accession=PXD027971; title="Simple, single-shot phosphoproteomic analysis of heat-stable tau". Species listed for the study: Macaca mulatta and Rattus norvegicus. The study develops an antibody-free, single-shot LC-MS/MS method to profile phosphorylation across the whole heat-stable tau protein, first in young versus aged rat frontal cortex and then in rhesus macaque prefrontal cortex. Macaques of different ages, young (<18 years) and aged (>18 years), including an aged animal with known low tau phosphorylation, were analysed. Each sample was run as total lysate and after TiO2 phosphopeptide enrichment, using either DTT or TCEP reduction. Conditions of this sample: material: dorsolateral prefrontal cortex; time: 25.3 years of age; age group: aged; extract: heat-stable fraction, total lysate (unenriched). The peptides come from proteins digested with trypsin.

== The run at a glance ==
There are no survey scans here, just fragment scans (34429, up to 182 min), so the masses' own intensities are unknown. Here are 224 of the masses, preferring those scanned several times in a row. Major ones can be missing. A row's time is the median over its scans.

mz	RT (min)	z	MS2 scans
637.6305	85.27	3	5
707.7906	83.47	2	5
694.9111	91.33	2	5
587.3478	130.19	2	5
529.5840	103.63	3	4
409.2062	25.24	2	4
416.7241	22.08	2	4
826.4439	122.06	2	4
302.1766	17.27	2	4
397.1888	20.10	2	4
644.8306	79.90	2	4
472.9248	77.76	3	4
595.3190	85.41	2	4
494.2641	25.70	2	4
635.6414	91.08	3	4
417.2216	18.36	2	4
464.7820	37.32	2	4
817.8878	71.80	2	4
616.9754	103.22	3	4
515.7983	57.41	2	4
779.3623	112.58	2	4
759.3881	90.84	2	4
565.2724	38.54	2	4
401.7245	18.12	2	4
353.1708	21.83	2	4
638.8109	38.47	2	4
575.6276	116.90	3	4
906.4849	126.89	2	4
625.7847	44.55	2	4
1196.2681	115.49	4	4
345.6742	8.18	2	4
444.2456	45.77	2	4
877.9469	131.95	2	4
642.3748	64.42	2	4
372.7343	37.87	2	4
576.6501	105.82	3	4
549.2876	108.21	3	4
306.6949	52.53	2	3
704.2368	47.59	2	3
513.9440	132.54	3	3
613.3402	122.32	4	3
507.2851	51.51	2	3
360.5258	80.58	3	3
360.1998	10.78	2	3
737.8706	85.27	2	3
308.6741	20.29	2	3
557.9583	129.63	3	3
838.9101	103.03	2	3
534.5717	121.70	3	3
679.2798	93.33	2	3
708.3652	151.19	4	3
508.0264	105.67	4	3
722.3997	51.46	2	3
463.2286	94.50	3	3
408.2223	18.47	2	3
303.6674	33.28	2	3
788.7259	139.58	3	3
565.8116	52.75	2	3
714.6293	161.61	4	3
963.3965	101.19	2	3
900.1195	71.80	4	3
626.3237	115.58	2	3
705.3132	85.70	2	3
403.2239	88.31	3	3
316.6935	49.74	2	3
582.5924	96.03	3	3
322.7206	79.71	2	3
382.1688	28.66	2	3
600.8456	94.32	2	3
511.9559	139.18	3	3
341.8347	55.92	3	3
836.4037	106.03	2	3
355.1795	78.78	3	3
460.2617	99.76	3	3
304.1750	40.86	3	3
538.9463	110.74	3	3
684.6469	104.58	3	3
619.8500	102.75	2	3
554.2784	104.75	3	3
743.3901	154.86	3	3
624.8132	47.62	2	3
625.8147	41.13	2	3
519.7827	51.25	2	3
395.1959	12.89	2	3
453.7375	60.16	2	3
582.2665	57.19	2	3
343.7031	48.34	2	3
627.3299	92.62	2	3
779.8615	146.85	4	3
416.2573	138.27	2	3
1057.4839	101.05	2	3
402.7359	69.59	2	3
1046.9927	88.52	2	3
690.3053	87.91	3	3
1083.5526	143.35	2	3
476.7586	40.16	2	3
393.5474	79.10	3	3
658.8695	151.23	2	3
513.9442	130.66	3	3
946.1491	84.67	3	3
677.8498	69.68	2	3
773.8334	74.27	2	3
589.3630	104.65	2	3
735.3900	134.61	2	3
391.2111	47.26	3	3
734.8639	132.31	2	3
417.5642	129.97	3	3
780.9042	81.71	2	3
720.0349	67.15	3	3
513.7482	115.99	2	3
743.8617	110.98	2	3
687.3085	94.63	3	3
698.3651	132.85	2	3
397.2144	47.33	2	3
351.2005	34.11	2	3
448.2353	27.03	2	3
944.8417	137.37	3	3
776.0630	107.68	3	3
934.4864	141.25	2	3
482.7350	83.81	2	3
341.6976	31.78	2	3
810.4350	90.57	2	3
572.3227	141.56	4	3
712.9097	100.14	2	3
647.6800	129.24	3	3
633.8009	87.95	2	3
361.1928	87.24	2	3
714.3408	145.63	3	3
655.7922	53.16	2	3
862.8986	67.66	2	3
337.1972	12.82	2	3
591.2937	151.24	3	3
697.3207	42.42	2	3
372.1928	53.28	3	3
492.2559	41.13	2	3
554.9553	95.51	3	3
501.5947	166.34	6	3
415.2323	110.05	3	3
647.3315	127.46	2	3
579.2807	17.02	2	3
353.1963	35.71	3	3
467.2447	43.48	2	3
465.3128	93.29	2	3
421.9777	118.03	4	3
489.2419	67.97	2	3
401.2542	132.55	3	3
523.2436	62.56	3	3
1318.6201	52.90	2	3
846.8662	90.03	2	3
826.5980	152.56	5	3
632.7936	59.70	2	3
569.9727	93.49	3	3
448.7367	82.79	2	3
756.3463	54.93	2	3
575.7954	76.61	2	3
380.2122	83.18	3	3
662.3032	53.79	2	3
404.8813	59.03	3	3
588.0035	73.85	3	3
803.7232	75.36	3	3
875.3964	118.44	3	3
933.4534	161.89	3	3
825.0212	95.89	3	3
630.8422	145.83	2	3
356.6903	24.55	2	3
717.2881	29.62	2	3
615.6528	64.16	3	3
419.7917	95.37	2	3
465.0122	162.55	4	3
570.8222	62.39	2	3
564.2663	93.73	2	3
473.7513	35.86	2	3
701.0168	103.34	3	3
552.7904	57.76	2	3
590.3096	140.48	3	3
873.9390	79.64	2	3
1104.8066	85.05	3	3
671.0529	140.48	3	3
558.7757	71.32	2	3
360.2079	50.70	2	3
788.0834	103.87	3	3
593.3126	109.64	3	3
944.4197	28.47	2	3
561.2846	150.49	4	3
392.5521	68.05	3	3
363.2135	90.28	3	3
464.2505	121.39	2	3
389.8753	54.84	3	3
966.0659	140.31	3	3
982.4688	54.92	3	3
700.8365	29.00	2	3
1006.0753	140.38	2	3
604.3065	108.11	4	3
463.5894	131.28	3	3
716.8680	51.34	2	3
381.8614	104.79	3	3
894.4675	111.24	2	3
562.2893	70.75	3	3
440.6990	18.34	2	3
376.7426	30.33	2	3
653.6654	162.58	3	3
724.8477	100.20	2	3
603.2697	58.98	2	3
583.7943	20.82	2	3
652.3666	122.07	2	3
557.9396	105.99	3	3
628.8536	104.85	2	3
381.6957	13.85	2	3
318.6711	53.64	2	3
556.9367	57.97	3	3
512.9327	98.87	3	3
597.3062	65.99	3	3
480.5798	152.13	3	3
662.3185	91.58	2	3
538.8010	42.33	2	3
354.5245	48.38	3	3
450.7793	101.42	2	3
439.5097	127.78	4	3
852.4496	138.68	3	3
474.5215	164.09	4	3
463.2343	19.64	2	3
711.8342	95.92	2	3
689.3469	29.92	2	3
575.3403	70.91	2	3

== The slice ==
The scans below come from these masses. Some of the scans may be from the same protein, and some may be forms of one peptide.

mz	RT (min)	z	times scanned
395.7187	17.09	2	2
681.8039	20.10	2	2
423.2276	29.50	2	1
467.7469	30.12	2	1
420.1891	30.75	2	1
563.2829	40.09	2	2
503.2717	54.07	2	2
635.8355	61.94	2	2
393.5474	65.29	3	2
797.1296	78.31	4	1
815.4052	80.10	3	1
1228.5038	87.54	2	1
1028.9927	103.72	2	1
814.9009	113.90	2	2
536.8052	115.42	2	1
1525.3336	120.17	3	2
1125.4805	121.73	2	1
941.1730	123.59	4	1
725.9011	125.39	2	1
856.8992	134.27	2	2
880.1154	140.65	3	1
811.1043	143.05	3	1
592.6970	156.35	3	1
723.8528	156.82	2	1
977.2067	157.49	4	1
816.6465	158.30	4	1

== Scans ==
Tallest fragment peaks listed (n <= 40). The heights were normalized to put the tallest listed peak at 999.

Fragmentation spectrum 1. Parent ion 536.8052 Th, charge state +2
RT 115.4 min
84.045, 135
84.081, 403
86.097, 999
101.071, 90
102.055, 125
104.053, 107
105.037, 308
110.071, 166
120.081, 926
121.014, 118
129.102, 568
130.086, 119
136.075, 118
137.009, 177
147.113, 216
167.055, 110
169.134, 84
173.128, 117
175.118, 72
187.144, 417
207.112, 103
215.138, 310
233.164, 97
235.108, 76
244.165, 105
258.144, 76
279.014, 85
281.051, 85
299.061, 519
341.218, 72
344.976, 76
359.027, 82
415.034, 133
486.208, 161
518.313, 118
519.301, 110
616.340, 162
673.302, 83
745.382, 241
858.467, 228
Explained peaks: 175.118 y1, 616.340 y5, 745.382 y6, 858.467 y7, 215.138 b2, 187.144 a2, 84.045 imm. E-H2O, 86.097 imm. L/I, 101.071 imm. Q, 102.055 imm. E
Best candidate: TLLEALEQR, very strong, 99%
Protein: Coiled-coil and C2 domain-containing protein 1A (CC2D1A, F6YXZ2)

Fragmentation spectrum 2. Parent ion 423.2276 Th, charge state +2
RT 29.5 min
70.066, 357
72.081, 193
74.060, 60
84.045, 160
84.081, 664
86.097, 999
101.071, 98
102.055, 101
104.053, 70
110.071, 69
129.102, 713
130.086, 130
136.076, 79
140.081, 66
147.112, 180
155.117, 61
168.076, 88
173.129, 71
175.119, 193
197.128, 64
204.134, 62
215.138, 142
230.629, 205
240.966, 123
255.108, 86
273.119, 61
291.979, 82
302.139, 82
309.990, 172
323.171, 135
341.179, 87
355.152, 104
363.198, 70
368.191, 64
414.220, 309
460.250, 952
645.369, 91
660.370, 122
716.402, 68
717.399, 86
Explained peaks: 175.119 y1, 363.198 y3, 460.250 y4, 230.629 y4 2+, 660.370 y6, 273.119 b3, 168.076 b2-H2O, 255.108 b3-H2O, 368.191 b4-H2O, 101.071 a1, 414.220 parent-H2O 2+, 70.066 imm. P, 74.060 imm. T, 84.045 imm. Q-NH3, 86.097 imm. L/I
Best candidate: QGSIPSTR, very strong, 99%
Protein: Abscission/NoCut checkpoint regulator (ZFYVE19, A0A1D5QII7)

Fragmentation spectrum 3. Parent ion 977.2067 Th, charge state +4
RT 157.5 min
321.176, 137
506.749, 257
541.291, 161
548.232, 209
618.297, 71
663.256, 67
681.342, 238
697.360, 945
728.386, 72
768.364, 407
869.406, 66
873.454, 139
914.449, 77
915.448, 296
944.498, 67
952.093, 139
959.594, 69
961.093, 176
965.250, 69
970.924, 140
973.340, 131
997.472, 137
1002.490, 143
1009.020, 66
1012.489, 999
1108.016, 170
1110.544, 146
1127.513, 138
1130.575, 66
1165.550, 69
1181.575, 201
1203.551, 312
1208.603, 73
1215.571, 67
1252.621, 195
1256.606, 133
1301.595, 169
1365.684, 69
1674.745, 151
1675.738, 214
Explained peaks: 321.176 y3, 681.342 y7, 768.364 y8, 915.448 y9, 1012.489 y10, 506.749 y10 2+, 1127.513 y11, 1301.595 y13, 1674.745 y16, 1108.016 y21 2+, 1256.606 y24 2+, 1002.490 b18 2+, 548.232 internal PFTSD, 663.256 internal PFESSD, 1675.738 y16 M+1
Best candidate: NDPFTSDPFMKNPSLPSKLDPFESSDPFSSSSVSSK, strong, 90%
Protein: Epidermal growth factor receptor substrate 15-like 1 (EPS15L1, F6SR49)
Probable second peptide in the scan: AALEGFLAALQGDPPQAER [z=2] - 697.360 y6, 869.406 y8, 997.472 y9, 1110.544 y10, 1252.621 y12

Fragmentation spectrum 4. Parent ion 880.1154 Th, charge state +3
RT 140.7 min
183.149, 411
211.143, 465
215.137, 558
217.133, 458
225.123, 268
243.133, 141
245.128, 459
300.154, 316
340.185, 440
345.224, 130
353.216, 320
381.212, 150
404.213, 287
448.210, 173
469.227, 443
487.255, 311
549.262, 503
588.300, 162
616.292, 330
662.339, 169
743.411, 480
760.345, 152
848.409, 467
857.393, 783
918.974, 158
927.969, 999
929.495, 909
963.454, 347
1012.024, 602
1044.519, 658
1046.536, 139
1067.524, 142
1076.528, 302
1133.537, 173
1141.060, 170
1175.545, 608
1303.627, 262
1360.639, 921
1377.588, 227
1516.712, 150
Explained peaks: 404.213 y4, 760.345 y8, 857.393 y9, 927.969 y18 2+, 1012.024 y20 2+, 1076.528 y21 2+, 1141.060 y22 2+, 245.128 b2, 487.255 b4, 616.292 b5, 918.974 y18-H2O 2+, 1067.524 y21-H2O 2+, 217.133 a2, 588.300 a5, 340.185 internal PLE, 469.227 internal PLEE
Best candidate: FPLEEPAPPGPRPLPWPPGSDEGAK, strong, 90%
Protein: Protein PRRC2A (PRRC2A, Q5TM26)

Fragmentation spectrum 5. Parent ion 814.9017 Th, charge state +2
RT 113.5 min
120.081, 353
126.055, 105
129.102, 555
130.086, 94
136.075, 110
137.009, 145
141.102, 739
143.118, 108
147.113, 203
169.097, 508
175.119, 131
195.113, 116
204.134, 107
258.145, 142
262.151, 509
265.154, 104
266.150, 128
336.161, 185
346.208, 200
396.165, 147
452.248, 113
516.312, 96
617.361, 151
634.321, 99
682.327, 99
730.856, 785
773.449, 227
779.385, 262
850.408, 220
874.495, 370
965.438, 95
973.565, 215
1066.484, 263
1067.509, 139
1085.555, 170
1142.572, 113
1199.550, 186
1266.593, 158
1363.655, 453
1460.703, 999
Explained peaks: 175.119 y1, 262.151 y2, 634.321 y6, 850.408 y8, 965.438 y9, 1066.484 y10, 1266.593 y12, 1363.655 y13, 682.327 y13 2+, 1460.703 y14, 730.856 y14 2+, 169.097 b2, 266.150 b3, 779.385 b8, 141.102 a2, 195.113 internal PP, 258.145 internal GTV
Best candidate: APPPSLTDCIGTVDSR, very strong, 98%
Protein: Charged multivesicular body protein 5 (Chmp5, Q4QQV8, Rattus norvegicus)

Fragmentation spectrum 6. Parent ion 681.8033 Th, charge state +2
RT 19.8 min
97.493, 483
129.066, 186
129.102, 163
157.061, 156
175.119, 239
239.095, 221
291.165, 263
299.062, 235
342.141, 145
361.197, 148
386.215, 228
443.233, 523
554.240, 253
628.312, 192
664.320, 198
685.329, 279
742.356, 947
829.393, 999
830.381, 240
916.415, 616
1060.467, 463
Explained peaks: 175.119 y1, 386.215 y4, 443.233 y5, 628.312 y8, 685.329 y9, 742.356 y10, 829.393 y11, 916.415 y12, 1060.467 y14, 129.066 b2, 342.141 b5-H2O
Best candidate: AGSSGSSSGGGGAGPGGR, very strong, 99%
Protein: Protein PRRC2A (PRRC2A, Q5TM26)

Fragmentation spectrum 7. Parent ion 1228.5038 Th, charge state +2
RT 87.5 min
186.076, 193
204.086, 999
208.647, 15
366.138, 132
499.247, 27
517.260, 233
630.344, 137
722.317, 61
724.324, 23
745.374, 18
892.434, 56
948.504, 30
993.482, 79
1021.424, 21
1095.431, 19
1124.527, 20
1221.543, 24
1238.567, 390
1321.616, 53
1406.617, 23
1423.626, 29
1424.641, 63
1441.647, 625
Explained peaks: 517.260 y5, 630.344 y6, 745.374 y7, 892.434 y8, 993.482 y9, 1124.527 y10, 722.317 b6, 1021.424 b9, 499.247 y5-H2O, 186.076 HexNAc-H2O, 204.086 HexNAc, 366.138 HexHexNAc, 1238.567 Y0, 1441.647 Y1
Best candidate: N(HexNAc2Hex5)MTFDLPSDAK as its M+1 isotope, strong, 90%
Protein: Lysosome-associated membrane glycoprotein 1 (LAMP1, F6Y0V7)

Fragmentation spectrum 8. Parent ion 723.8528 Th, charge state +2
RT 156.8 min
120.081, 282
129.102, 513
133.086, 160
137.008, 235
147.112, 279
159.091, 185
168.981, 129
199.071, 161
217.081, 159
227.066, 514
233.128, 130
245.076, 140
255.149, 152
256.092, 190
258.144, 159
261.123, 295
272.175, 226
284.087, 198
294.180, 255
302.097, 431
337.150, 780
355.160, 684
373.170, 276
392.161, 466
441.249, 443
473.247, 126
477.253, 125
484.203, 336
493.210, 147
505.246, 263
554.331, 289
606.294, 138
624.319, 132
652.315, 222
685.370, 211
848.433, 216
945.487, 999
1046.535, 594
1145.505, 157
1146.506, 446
Explained peaks: 147.112 y1, 294.180 y2, 441.249 y3, 554.331 y4, 685.370 y5, 848.433 y6, 945.487 y7, 473.247 y7 2+, 1046.535 y8, 245.076 b2, 302.097 b3, 129.102 y1-H2O, 227.066 b2-H2O, 284.087 b3-H2O, 484.203 b5-H2O, 217.081 a2, 233.128 internal PY-CO, 258.144 internal GVT, 261.123 internal PY, 373.170 internal DGVT, 392.161 internal PYM, 493.210 internal TPYM, 505.246 internal PYMI, 652.315 internal PYMIF, 120.081 imm. F
Best candidate: EDGVTPYMIFFK, very strong, 98%
Protein: Translationally-controlled tumor protein (TPT1, A0A1D5R125)

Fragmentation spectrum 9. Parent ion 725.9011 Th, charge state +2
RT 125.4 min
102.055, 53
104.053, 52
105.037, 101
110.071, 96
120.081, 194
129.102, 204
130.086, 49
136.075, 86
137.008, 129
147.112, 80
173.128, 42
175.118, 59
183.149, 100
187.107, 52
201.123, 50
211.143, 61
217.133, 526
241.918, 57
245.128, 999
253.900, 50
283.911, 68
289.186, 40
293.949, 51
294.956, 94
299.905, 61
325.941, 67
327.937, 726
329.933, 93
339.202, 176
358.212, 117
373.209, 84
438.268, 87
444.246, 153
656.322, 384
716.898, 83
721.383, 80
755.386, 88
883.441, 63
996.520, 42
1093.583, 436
Explained peaks: 147.112 y1, 373.209 y3, 444.246 y4, 656.322 y6, 755.386 y7, 883.441 y8, 996.520 y9, 1093.583 y10, 245.128 b2, 358.212 b3, 129.102 y1-H2O, 130.086 y1-NH3, 217.133 a2, 716.898 parent-H2O 2+, 183.149 internal IP-CO, 211.143 internal IP, 339.202 internal PLQ, 438.268 internal PLQV, 102.055 imm. E, 120.081 imm. F
Best candidate: PFIPLQVPDAPEK, very strong, 99%
Protein: non-specific serine/threonine protein kinase (AAK1, A0A1D5Q520)

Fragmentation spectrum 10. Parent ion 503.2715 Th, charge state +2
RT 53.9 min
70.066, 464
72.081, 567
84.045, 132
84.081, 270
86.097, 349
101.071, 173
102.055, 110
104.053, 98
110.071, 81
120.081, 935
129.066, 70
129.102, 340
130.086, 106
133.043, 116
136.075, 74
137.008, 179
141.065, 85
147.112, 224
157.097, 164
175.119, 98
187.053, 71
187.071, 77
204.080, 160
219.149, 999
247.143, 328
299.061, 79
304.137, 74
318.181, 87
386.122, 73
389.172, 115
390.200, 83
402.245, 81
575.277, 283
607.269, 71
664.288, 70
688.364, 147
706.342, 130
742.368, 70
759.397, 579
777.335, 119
Explained peaks: 147.112 y1, 390.200 y3, 575.277 y5, 688.364 y6, 759.397 y7, 247.143 b2, 318.181 b3, 129.102 y1-H2O, 130.086 y1-NH3, 742.368 y7-NH3, 219.149 a2, 72.081 imm. V, 84.045 imm. E-H2O, 84.081 imm. K-NH3, 86.097 imm. L/I, 102.055 imm. E, 120.081 imm. F
Best candidate: FVALANNEK, very strong, 99%
Protein: DNA fragmentation factor subunit alpha (DFFA, F7HGW2)

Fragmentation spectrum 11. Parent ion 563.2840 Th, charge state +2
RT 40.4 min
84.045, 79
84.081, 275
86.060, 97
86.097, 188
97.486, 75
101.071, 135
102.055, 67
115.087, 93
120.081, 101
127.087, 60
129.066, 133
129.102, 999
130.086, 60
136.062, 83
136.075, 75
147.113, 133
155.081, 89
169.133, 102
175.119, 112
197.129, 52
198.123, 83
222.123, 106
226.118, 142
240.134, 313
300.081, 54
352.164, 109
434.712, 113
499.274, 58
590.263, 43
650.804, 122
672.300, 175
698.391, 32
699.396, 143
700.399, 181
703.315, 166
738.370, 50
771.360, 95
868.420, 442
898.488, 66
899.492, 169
Explained peaks: 147.113 y1, 672.300 y6, 771.360 y7, 868.420 y8, 434.712 y8 2+, 129.102 y1-H2O, 130.086 y1-NH3, 240.134 b2-H2O, 102.055 a1, 84.045 imm. E-H2O, 84.081 imm. K-NH3, 136.075 imm. Y
Best candidate: EKPVCGTTYK, strong, 90%
Protein: Caprin-1 isoform 1 (CAPRIN1, H9ELV1)

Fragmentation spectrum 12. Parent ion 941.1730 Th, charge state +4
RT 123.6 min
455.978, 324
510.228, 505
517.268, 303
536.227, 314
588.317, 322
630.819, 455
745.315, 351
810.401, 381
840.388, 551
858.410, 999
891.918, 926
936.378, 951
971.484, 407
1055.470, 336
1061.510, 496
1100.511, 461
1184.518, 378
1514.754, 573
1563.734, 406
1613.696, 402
Explained peaks: 936.378 y10, 858.410 b9, 971.484 b10, 1100.511 b11, 840.388 b9-H2O
Best candidate: LAGDMGELALEGAEGQVEGSAPDKEAGNQPQSSDGTASS as its M+1 isotope, weak, 50%
Protein: cAMP-dependent protein kinase inhibitor (PKIG, F7CBH9), if the peptide is right

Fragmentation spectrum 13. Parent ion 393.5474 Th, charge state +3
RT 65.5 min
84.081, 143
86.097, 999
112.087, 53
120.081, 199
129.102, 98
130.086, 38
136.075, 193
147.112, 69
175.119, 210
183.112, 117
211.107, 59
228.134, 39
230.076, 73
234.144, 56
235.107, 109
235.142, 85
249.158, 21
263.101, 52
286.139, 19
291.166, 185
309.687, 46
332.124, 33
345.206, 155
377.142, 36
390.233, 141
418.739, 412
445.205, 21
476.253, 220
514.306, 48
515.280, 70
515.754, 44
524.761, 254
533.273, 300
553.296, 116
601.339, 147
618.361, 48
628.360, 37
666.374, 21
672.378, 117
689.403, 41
Explained peaks: none made
Best candidate: unidentified

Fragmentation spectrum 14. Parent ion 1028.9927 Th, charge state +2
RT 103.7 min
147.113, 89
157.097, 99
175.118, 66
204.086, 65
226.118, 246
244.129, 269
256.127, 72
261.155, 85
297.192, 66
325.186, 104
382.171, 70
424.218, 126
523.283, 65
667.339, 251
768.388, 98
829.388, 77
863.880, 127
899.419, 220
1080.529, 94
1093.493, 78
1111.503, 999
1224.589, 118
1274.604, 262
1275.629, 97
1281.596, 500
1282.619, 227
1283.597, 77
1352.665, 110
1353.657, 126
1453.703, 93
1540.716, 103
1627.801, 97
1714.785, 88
Explained peaks: 147.113 y1, 261.155 y2, 424.218 y3, 523.283 y4, 667.339 y6, 768.388 y7, 899.419 y8, 1111.503 y10, 1224.589 y11, 1281.596 y12, 1352.665 y13, 1453.703 y14, 1540.716 y15, 1714.785 y17, 157.097 b2, 244.129 b3, 1093.493 y10-H2O, 226.118 b3-H2O, 325.186 b4-H2O, 1353.657 y13 M+1
Best candidate: GVSVSSSTAGLPDMTGSVYNK, very strong, 99%
Protein: Ubiquitin-associated protein 2 (UBAP2, H9ZB74)

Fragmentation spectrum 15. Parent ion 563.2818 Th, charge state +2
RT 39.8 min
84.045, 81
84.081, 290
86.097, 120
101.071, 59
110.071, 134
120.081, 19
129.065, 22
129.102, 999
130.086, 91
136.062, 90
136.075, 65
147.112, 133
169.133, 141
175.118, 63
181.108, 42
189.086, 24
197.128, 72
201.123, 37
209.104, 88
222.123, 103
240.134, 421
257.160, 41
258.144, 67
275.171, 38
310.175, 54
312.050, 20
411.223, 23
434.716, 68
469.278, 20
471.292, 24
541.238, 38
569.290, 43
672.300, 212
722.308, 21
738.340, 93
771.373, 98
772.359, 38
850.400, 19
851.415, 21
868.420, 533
Same precursor as scan 11. The peaks in common include that scan's y1, y6, y7, y8 and y8 2+.
Explained peaks: 147.112 y1, 310.175 y2, 411.223 y3, 569.290 y5, 672.300 y6, 771.373 y7, 868.420 y8, 434.716 y8 2+, 258.144 b2, 129.102 y1-H2O, 130.086 y1-NH3, 240.134 b2-H2O, 169.133 internal PV-CO, 197.128 internal PV, 84.045 imm. E-H2O, 84.081 imm. K-NH3, 136.075 imm. Y
Best candidate: EKPVCGTTYK, very strong, 99%
Protein: Caprin-1 isoform 1 (CAPRIN1, H9ELV1)

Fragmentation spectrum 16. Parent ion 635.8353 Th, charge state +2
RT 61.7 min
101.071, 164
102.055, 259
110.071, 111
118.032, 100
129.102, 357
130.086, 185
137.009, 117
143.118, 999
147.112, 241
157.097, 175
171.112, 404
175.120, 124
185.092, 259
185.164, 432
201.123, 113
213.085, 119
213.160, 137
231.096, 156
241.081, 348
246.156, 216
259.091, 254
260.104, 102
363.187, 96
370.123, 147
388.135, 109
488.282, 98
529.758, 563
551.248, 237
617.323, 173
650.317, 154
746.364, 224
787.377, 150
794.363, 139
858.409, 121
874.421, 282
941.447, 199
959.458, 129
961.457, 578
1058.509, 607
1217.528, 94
Explained peaks: 175.120 y1, 246.156 y2, 488.282 y4, 617.323 y5, 746.364 y6, 874.421 y7, 961.457 y8, 1058.509 y9, 529.758 y9 2+, 213.160 b2, 185.164 a2, 101.071 imm. Q, 102.055 imm. E
Best candidate: LVPSQEEIEAR, very strong, 99%
Protein: Abscission/NoCut checkpoint regulator (ZFYVE19, A0A1D5QII7)
Probable second peptide in the scan: AVEEEEEETAHVGMSEK [z=3] - 147.112 y1, 171.112 b2, 363.187 y3, 551.248 y5, 650.317 y6, 787.377 y7, 858.409 y8, 959.458 y9

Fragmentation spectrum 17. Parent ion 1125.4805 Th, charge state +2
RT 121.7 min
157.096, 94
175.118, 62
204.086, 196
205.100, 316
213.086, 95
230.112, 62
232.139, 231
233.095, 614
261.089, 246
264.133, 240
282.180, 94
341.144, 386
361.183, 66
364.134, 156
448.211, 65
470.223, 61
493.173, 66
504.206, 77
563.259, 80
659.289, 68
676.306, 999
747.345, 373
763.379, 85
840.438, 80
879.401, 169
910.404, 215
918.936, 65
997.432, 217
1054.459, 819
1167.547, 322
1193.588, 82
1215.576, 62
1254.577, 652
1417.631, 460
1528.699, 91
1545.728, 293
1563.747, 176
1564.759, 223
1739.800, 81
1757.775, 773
Explained peaks: 175.118 y1, 232.139 y2, 361.183 y3, 448.211 y4, 676.306 y6, 747.345 y7, 910.404 y8, 997.432 y9, 1054.459 y10, 1167.547 y11, 1254.577 y12, 1417.631 y13, 1545.728 y14, 1757.775 y16, 879.401 y16 2+, 233.095 b2, 364.134 b3, 493.173 b4, 659.289 y6-NH3, 1528.699 y14-NH3, 1739.800 y16-H2O, 205.100 a2, 213.086 internal PD, 261.089 internal ME, 341.144 internal PDQ, 504.206 internal PDQY
Best candidate: TMMEPDQYSLGSYAPMSEGR, very strong, 99%
Protein: Rap guanine nucleotide exchange factor 2 (RAPGEF2, A0A1D5Q7Y4)

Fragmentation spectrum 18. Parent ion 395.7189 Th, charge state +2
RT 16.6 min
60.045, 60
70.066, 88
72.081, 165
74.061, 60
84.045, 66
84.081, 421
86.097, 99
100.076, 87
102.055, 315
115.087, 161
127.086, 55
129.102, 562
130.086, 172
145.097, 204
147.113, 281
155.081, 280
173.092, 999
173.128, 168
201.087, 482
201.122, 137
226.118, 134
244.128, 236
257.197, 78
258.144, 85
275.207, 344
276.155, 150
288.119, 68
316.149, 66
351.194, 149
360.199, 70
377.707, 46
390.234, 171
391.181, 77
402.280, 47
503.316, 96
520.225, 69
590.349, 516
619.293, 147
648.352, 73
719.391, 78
Explained peaks: 147.113 y1, 275.207 y2, 390.234 y3, 503.316 y4, 590.349 y5, 719.391 y6, 360.199 y6 2+, 201.087 b2, 288.119 b3, 129.102 y1-H2O, 130.086 y1-NH3, 257.197 y2-H2O, 351.194 y6-H2O 2+, 173.092 a2, 173.128 internal SI-CO, 201.122 internal SI, 244.128 internal DK, 316.149 internal SID, 60.045 imm. S, 84.045 imm. E-H2O, 84.081 imm. K-NH3, 86.097 imm. L/I, 102.055 imm. E
Best candidate: AESIDKK, very strong, 99%
Protein: Charged multivesicular body protein 5 (Chmp5, Q4QQV8, Rattus norvegicus)

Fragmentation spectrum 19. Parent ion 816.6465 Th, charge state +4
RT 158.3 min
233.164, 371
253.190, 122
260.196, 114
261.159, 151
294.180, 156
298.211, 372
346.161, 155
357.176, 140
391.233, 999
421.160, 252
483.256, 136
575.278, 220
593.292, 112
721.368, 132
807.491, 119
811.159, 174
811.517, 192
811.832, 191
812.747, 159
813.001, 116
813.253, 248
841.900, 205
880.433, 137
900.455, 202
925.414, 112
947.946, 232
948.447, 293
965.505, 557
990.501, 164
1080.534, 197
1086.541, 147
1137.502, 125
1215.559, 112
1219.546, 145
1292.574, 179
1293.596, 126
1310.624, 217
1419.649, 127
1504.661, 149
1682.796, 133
Explained peaks: 294.180 y2, 391.233 y3, 593.292 y5, 965.505 y8, 483.256 y8 2+, 1080.534 y9, 1310.624 y11, 1682.796 y14, 841.900 y14 2+, 947.946 y16 2+, 298.211 b3, 575.278 y5-H2O, 1293.596 y11-NH3, 233.164 internal LF-CO, 261.159 internal LF, 948.447 y16 2+ M+1
Best candidate: ALLFSNNTQELHPDPFQTEDPFKSDPFK as its M+1 isotope, moderate, 65%; else ALLFSNN(deam)TQELHPDPFQTEDPFKSDPFK, very weak, 10%; else ALLFSN(deam)NTQELHPDPFQTEDPFKSDPFK, very weak, 10%
Protein: Epidermal growth factor receptor substrate 15-like 1 (EPS15L1, F6SR49)

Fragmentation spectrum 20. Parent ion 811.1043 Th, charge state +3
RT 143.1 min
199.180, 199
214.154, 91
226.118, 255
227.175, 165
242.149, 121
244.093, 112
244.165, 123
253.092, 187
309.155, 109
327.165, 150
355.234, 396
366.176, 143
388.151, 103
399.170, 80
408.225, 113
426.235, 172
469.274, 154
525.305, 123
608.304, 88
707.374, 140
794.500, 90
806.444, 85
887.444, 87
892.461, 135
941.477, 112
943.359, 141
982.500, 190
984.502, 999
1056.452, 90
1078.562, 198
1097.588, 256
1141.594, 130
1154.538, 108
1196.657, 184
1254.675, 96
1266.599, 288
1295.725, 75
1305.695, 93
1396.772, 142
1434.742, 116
Explained peaks: 244.165 y2, 469.274 y4, 892.461 y8, 1078.562 y10, 1305.695 y12, 1434.742 y13, 982.500 y18 2+, 227.175 b2, 355.234 b3, 199.180 a2, 426.235 internal QLPS
Best candidate: LLQLPSMTIENISVSAHQPQPK, strong, 90%
Protein: Ubiquitin-associated protein 2 (UBAP2, H9ZB74)
Probable second peptide in the scan: DHIIEVVGSSMPLIGDHQDEDK [z=3] - 253.092 b2, 366.176 b3, 608.304 b5, 707.374 b6, 806.444 b7, 1056.452 y9, 1266.599 y11

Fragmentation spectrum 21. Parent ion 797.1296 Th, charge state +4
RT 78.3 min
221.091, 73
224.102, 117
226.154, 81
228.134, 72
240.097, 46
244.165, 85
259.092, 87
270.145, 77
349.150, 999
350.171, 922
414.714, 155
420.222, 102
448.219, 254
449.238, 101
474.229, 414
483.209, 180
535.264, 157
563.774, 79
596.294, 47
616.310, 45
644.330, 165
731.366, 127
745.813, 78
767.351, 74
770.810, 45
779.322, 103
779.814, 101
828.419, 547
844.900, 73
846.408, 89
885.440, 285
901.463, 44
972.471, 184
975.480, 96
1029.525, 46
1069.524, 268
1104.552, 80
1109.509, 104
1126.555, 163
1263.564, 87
Explained peaks: 420.222 y3, 616.310 y10 2+, 828.419 b7, 414.714 b7 2+, 885.440 b8, 1069.524 b10, 535.264 b10 2+, 644.330 b12 2+
Best candidate: TWNRAAQGPSFASAQHPFTGSLLY(ph)PLC(cam)K, very weak, 25%; else TWNRAAQGPSFASAQHPFTGS(ph)LLYPLC(cam)K, very weak, 20%; else TWNRAAQGPSFASAQHPFT(ph)GSLLYPLC(cam)K, very weak, 5%; else TWNRAAQGPSFAS(ph)AQHPFTGSLLYPLC(cam)K, very weak, 5%
The site of the modification is ambiguous.
Protein: Transketolase (Tkt, A0ABK0LTY1, Rattus norvegicus), if the peptide is right

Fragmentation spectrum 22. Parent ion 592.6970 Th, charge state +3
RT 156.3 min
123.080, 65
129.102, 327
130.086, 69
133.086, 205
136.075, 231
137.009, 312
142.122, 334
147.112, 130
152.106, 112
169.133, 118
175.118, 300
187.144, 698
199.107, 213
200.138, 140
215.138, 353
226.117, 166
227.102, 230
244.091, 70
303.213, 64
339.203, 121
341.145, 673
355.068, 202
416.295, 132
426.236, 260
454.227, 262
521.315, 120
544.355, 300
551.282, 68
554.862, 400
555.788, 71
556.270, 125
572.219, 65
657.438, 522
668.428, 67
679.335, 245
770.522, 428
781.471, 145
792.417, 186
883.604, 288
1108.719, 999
Explained peaks: 175.118 y1, 303.213 y2, 416.295 y3, 544.355 y4, 657.438 y5, 770.522 y6, 883.604 y7, 1108.719 y9, 554.862 y9 2+, 668.428 y11 2+, 781.471 y13 2+, 521.315 y13 3+, 215.138 b2, 200.138 y3-NH3 2+, 187.144 a2, 199.107 internal TP, 226.117 internal PQ, 227.102 internal PE, 244.091 internal EN, 339.203 internal LPQ, 341.145 internal PEN, 454.227 internal PENL, 551.282 internal PENLP, 679.335 internal PENLPQ
Best candidate: ITPENLPQILLQLKR, very strong, 99%
Protein: Matrin-3 (MATR3, F7CYK2)

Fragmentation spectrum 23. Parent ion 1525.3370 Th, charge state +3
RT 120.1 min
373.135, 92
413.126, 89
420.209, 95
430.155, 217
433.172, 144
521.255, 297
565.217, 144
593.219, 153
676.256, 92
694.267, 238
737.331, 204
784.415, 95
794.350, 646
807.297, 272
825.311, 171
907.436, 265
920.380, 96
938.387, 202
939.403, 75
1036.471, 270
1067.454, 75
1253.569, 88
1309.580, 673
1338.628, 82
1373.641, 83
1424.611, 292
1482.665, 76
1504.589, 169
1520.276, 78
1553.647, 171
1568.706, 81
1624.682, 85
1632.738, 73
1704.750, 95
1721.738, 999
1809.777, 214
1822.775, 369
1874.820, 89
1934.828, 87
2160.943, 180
Explained peaks: none made
Best candidate: unassigned

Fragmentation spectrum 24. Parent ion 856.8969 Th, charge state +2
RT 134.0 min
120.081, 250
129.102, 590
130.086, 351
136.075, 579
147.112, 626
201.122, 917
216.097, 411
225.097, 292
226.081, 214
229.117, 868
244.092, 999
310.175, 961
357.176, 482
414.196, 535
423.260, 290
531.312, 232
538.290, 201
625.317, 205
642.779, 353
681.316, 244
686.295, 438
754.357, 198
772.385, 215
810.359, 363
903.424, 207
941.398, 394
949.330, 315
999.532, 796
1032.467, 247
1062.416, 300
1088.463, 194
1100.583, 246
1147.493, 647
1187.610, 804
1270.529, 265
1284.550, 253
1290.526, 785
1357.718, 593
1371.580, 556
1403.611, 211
Explained peaks: 147.112 y1, 310.175 y2, 423.260 y3, 538.290 y4, 625.317 y5, 772.385 y6, 903.424 y7, 1032.467 y8, 1147.493 y9, 1284.550 y10, 642.779 y10 2+, 1371.580 y11, 686.295 y11 2+, 229.117 b2, 681.316 b6, 810.359 b7, 941.398 b8, 1088.463 b9, 1290.526 b11, 1403.611 b12, 129.102 y1-H2O, 130.086 y1-NH3, 201.122 a2, 225.097 internal SH, 120.081 imm. F, 136.075 imm. Y
Best candidate: DLISHDEMFSDIYK, very strong, 99%
Protein: Translationally-controlled tumor protein (TPT1, A0A1D5R125)

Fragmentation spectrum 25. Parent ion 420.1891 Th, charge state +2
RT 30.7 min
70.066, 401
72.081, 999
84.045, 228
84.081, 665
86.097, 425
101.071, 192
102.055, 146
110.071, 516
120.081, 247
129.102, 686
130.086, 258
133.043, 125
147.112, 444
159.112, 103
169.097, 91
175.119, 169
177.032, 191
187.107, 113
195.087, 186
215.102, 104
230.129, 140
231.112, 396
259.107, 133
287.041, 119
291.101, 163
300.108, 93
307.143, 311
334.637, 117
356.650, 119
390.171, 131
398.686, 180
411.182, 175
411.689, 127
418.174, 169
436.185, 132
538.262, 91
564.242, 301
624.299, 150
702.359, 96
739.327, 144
Explained peaks: 147.112 y1, 307.143 y2, 436.185 y3, 564.242 y5, 129.102 y1-H2O, 130.086 y1-NH3, 418.174 y3-H2O, 259.107 b2-NH3, 101.071 a1, 411.182 parent-H2O 2+, 84.045 imm. E-H2O, 84.081 imm. K-NH3, 102.055 imm. E, 120.081 imm. F, 133.043 imm. C(cam)
Best candidate: QFGAEC(cam)K, very strong, 99%
Protein: Pleiotrophin (Ptn, P63090, Rattus norvegicus)

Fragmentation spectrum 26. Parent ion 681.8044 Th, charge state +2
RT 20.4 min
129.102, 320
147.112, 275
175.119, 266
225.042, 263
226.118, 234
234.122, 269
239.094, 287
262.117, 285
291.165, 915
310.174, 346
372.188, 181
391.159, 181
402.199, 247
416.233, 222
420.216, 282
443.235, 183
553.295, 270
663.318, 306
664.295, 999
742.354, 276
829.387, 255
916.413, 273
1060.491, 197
The same precursor as scan 6. Shared peaks include scan 6's y1, y5, y10, y11 and y12.
Explained peaks: 175.119 y1, 443.235 y5, 742.354 y10, 829.387 y11, 916.413 y12
Best candidate: AGSSGSSSGGGGAGPGGR, strong, 90%
Protein: Protein PRRC2A (PRRC2A, Q5TM26)

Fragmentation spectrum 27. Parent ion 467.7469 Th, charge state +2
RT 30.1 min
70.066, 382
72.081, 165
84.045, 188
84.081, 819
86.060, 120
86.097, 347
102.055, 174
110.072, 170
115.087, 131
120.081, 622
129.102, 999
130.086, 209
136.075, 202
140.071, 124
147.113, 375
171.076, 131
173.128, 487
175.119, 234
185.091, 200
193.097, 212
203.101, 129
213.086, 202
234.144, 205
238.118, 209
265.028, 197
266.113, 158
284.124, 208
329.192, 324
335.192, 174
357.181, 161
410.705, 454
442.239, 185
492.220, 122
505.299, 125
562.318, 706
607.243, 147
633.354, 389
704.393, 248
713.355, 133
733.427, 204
Explained peaks: 147.113 y1, 234.144 y2, 335.192 y3, 505.299 y5, 562.318 y6, 633.354 y7, 704.393 y8, 129.102 y1-H2O, 130.086 y1-NH3, 213.086 b2-H2O, 284.124 b3-H2O, 102.055 a1, 203.101 a2, 84.045 imm. E-H2O, 84.081 imm. K-NH3, 86.097 imm. L/I
Best candidate: ETAAGGLTSK, very strong, 99%
Protein: Symplekin (SYMPK, I0FJW9)

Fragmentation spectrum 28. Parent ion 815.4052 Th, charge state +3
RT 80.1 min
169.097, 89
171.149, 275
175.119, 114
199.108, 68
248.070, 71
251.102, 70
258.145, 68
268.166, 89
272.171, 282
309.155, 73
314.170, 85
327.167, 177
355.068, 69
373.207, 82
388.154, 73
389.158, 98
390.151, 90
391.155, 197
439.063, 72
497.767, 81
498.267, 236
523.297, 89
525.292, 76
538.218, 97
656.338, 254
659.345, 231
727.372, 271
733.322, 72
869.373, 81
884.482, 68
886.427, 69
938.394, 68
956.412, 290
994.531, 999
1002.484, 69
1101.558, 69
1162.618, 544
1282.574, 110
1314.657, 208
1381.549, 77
Explained peaks: 175.119 y1, 272.171 y2, 498.267 y4, 656.338 y6, 727.372 y7, 994.531 y10, 497.767 y10 2+, 1162.618 y12, 169.097 b2, 956.412 b10, 1282.574 b13, 938.394 b10-H2O, 199.108 internal TP, 248.070 internal SC(cam), 268.166 internal PGI, 309.155 internal PTQ-H2O, 327.167 internal PTQ
Best candidate: PASTPSC(cam)SPAPTQPAPGIASAPEPR, strong, 90%
Protein: Coiled-coil and C2 domain-containing protein 1A (CC2D1A, F6YXZ2)

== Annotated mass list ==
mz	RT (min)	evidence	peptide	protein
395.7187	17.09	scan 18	AESIDKK	Chmp5
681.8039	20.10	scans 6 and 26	AGSSGSSSGGGGAGPGGR	PRRC2A
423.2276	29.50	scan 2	QGSIPSTR	ZFYVE19
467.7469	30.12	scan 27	ETAAGGLTSK	SYMPK
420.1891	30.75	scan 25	QFGAEC(cam)K	Ptn
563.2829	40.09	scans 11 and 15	EKPVCGTTYK	CAPRIN1
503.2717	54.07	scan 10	FVALANNEK	DFFA
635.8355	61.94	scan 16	LVPSQEEIEAR	ZFYVE19
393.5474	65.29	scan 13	not assigned	-
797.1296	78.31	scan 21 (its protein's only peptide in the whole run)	TWNRAAQGPSFASAQHPFTGSLLY(ph)PLC(cam)K (only a guess)	Tkt, if the peptide is right (rests on one peptide)
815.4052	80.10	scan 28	PASTPSC(cam)SPAPTQPAPGIASAPEPR	CC2D1A
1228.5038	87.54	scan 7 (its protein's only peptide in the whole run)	N(HexNAc2Hex5)MTFDLPSDAK as its M+1 isotope	LAMP1 (rests on one peptide)
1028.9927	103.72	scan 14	GVSVSSSTAGLPDMTGSVYNK	UBAP2
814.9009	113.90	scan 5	APPPSLTDCIGTVDSR	Chmp5
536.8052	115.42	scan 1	TLLEALEQR	CC2D1A
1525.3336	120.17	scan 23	not assigned	-
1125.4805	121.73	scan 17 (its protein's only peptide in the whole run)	TMMEPDQYSLGSYAPMSEGR	RAPGEF2 (rests on one peptide)
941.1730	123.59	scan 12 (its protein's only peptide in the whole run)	LAGDMGELALEGAEGQVEGSAPDKEAGNQPQSSDGTASS as its M+1 isotope (uncertain)	PKIG, if the peptide is right (rests on one peptide)
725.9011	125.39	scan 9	PFIPLQVPDAPEK	AAK1
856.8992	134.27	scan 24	DLISHDEMFSDIYK	TPT1
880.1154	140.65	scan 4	FPLEEPAPPGPRPLPWPPGSDEGAK	PRRC2A
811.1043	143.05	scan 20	LLQLPSMTIENISVSAHQPQPK	UBAP2
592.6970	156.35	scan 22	ITPENLPQILLQLKR	MATR3
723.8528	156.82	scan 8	EDGVTPYMIFFK	TPT1
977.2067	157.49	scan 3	NDPFTSDPFMKNPSLPSKLDPFESSDPFSSSSVSSK	EPS15L1
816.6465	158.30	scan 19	ALLFSNNTQELHPDPFQTEDPFKSDPFK as its M+1 isotope (modification uncertain)	EPS15L1

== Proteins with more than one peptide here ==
- Scans 1 and 28: 2 peptides of Coiled-coil and C2 domain-containing protein 1A (CC2D1A, F6YXZ2). These scans cover residues 178-202 and 324-332 of its 980 residues.
- Scans 2 and 16: 2 peptides of Abscission/NoCut checkpoint regulator (ZFYVE19, A0A1D5QII7). These scans cover residues 191-201 and 210-217 of its 469 residues.
- Scans 3 and 19: 2 peptides of Epidermal growth factor receptor substrate 15-like 1 (EPS15L1, F6SR49). These scans cover residues 605-632 and 684-719 of its 926 residues.
- Scans 4, 6 and 26: 2 peptides of Protein PRRC2A (PRRC2A, Q5TM26). These scans cover residues 854-878 and 1408-1425 of its 2160 residues.
- Scans 5 and 18: 2 peptides of Charged multivesicular body protein 5 (Chmp5, Q4QQV8, Rattus norvegicus). These scans cover residues 12-34 of its 219 residues.
- Scans 8 and 24: 2 peptides of Translationally-controlled tumor protein (TPT1, A0A1D5R125). These scans cover residues 6-19 and 153-164 of its 196 residues.
- Scans 14 and 20: 2 peptides of Ubiquitin-associated protein 2 (UBAP2, H9ZB74). These scans cover residues 480-501 and 1009-1029 of its 1126 residues.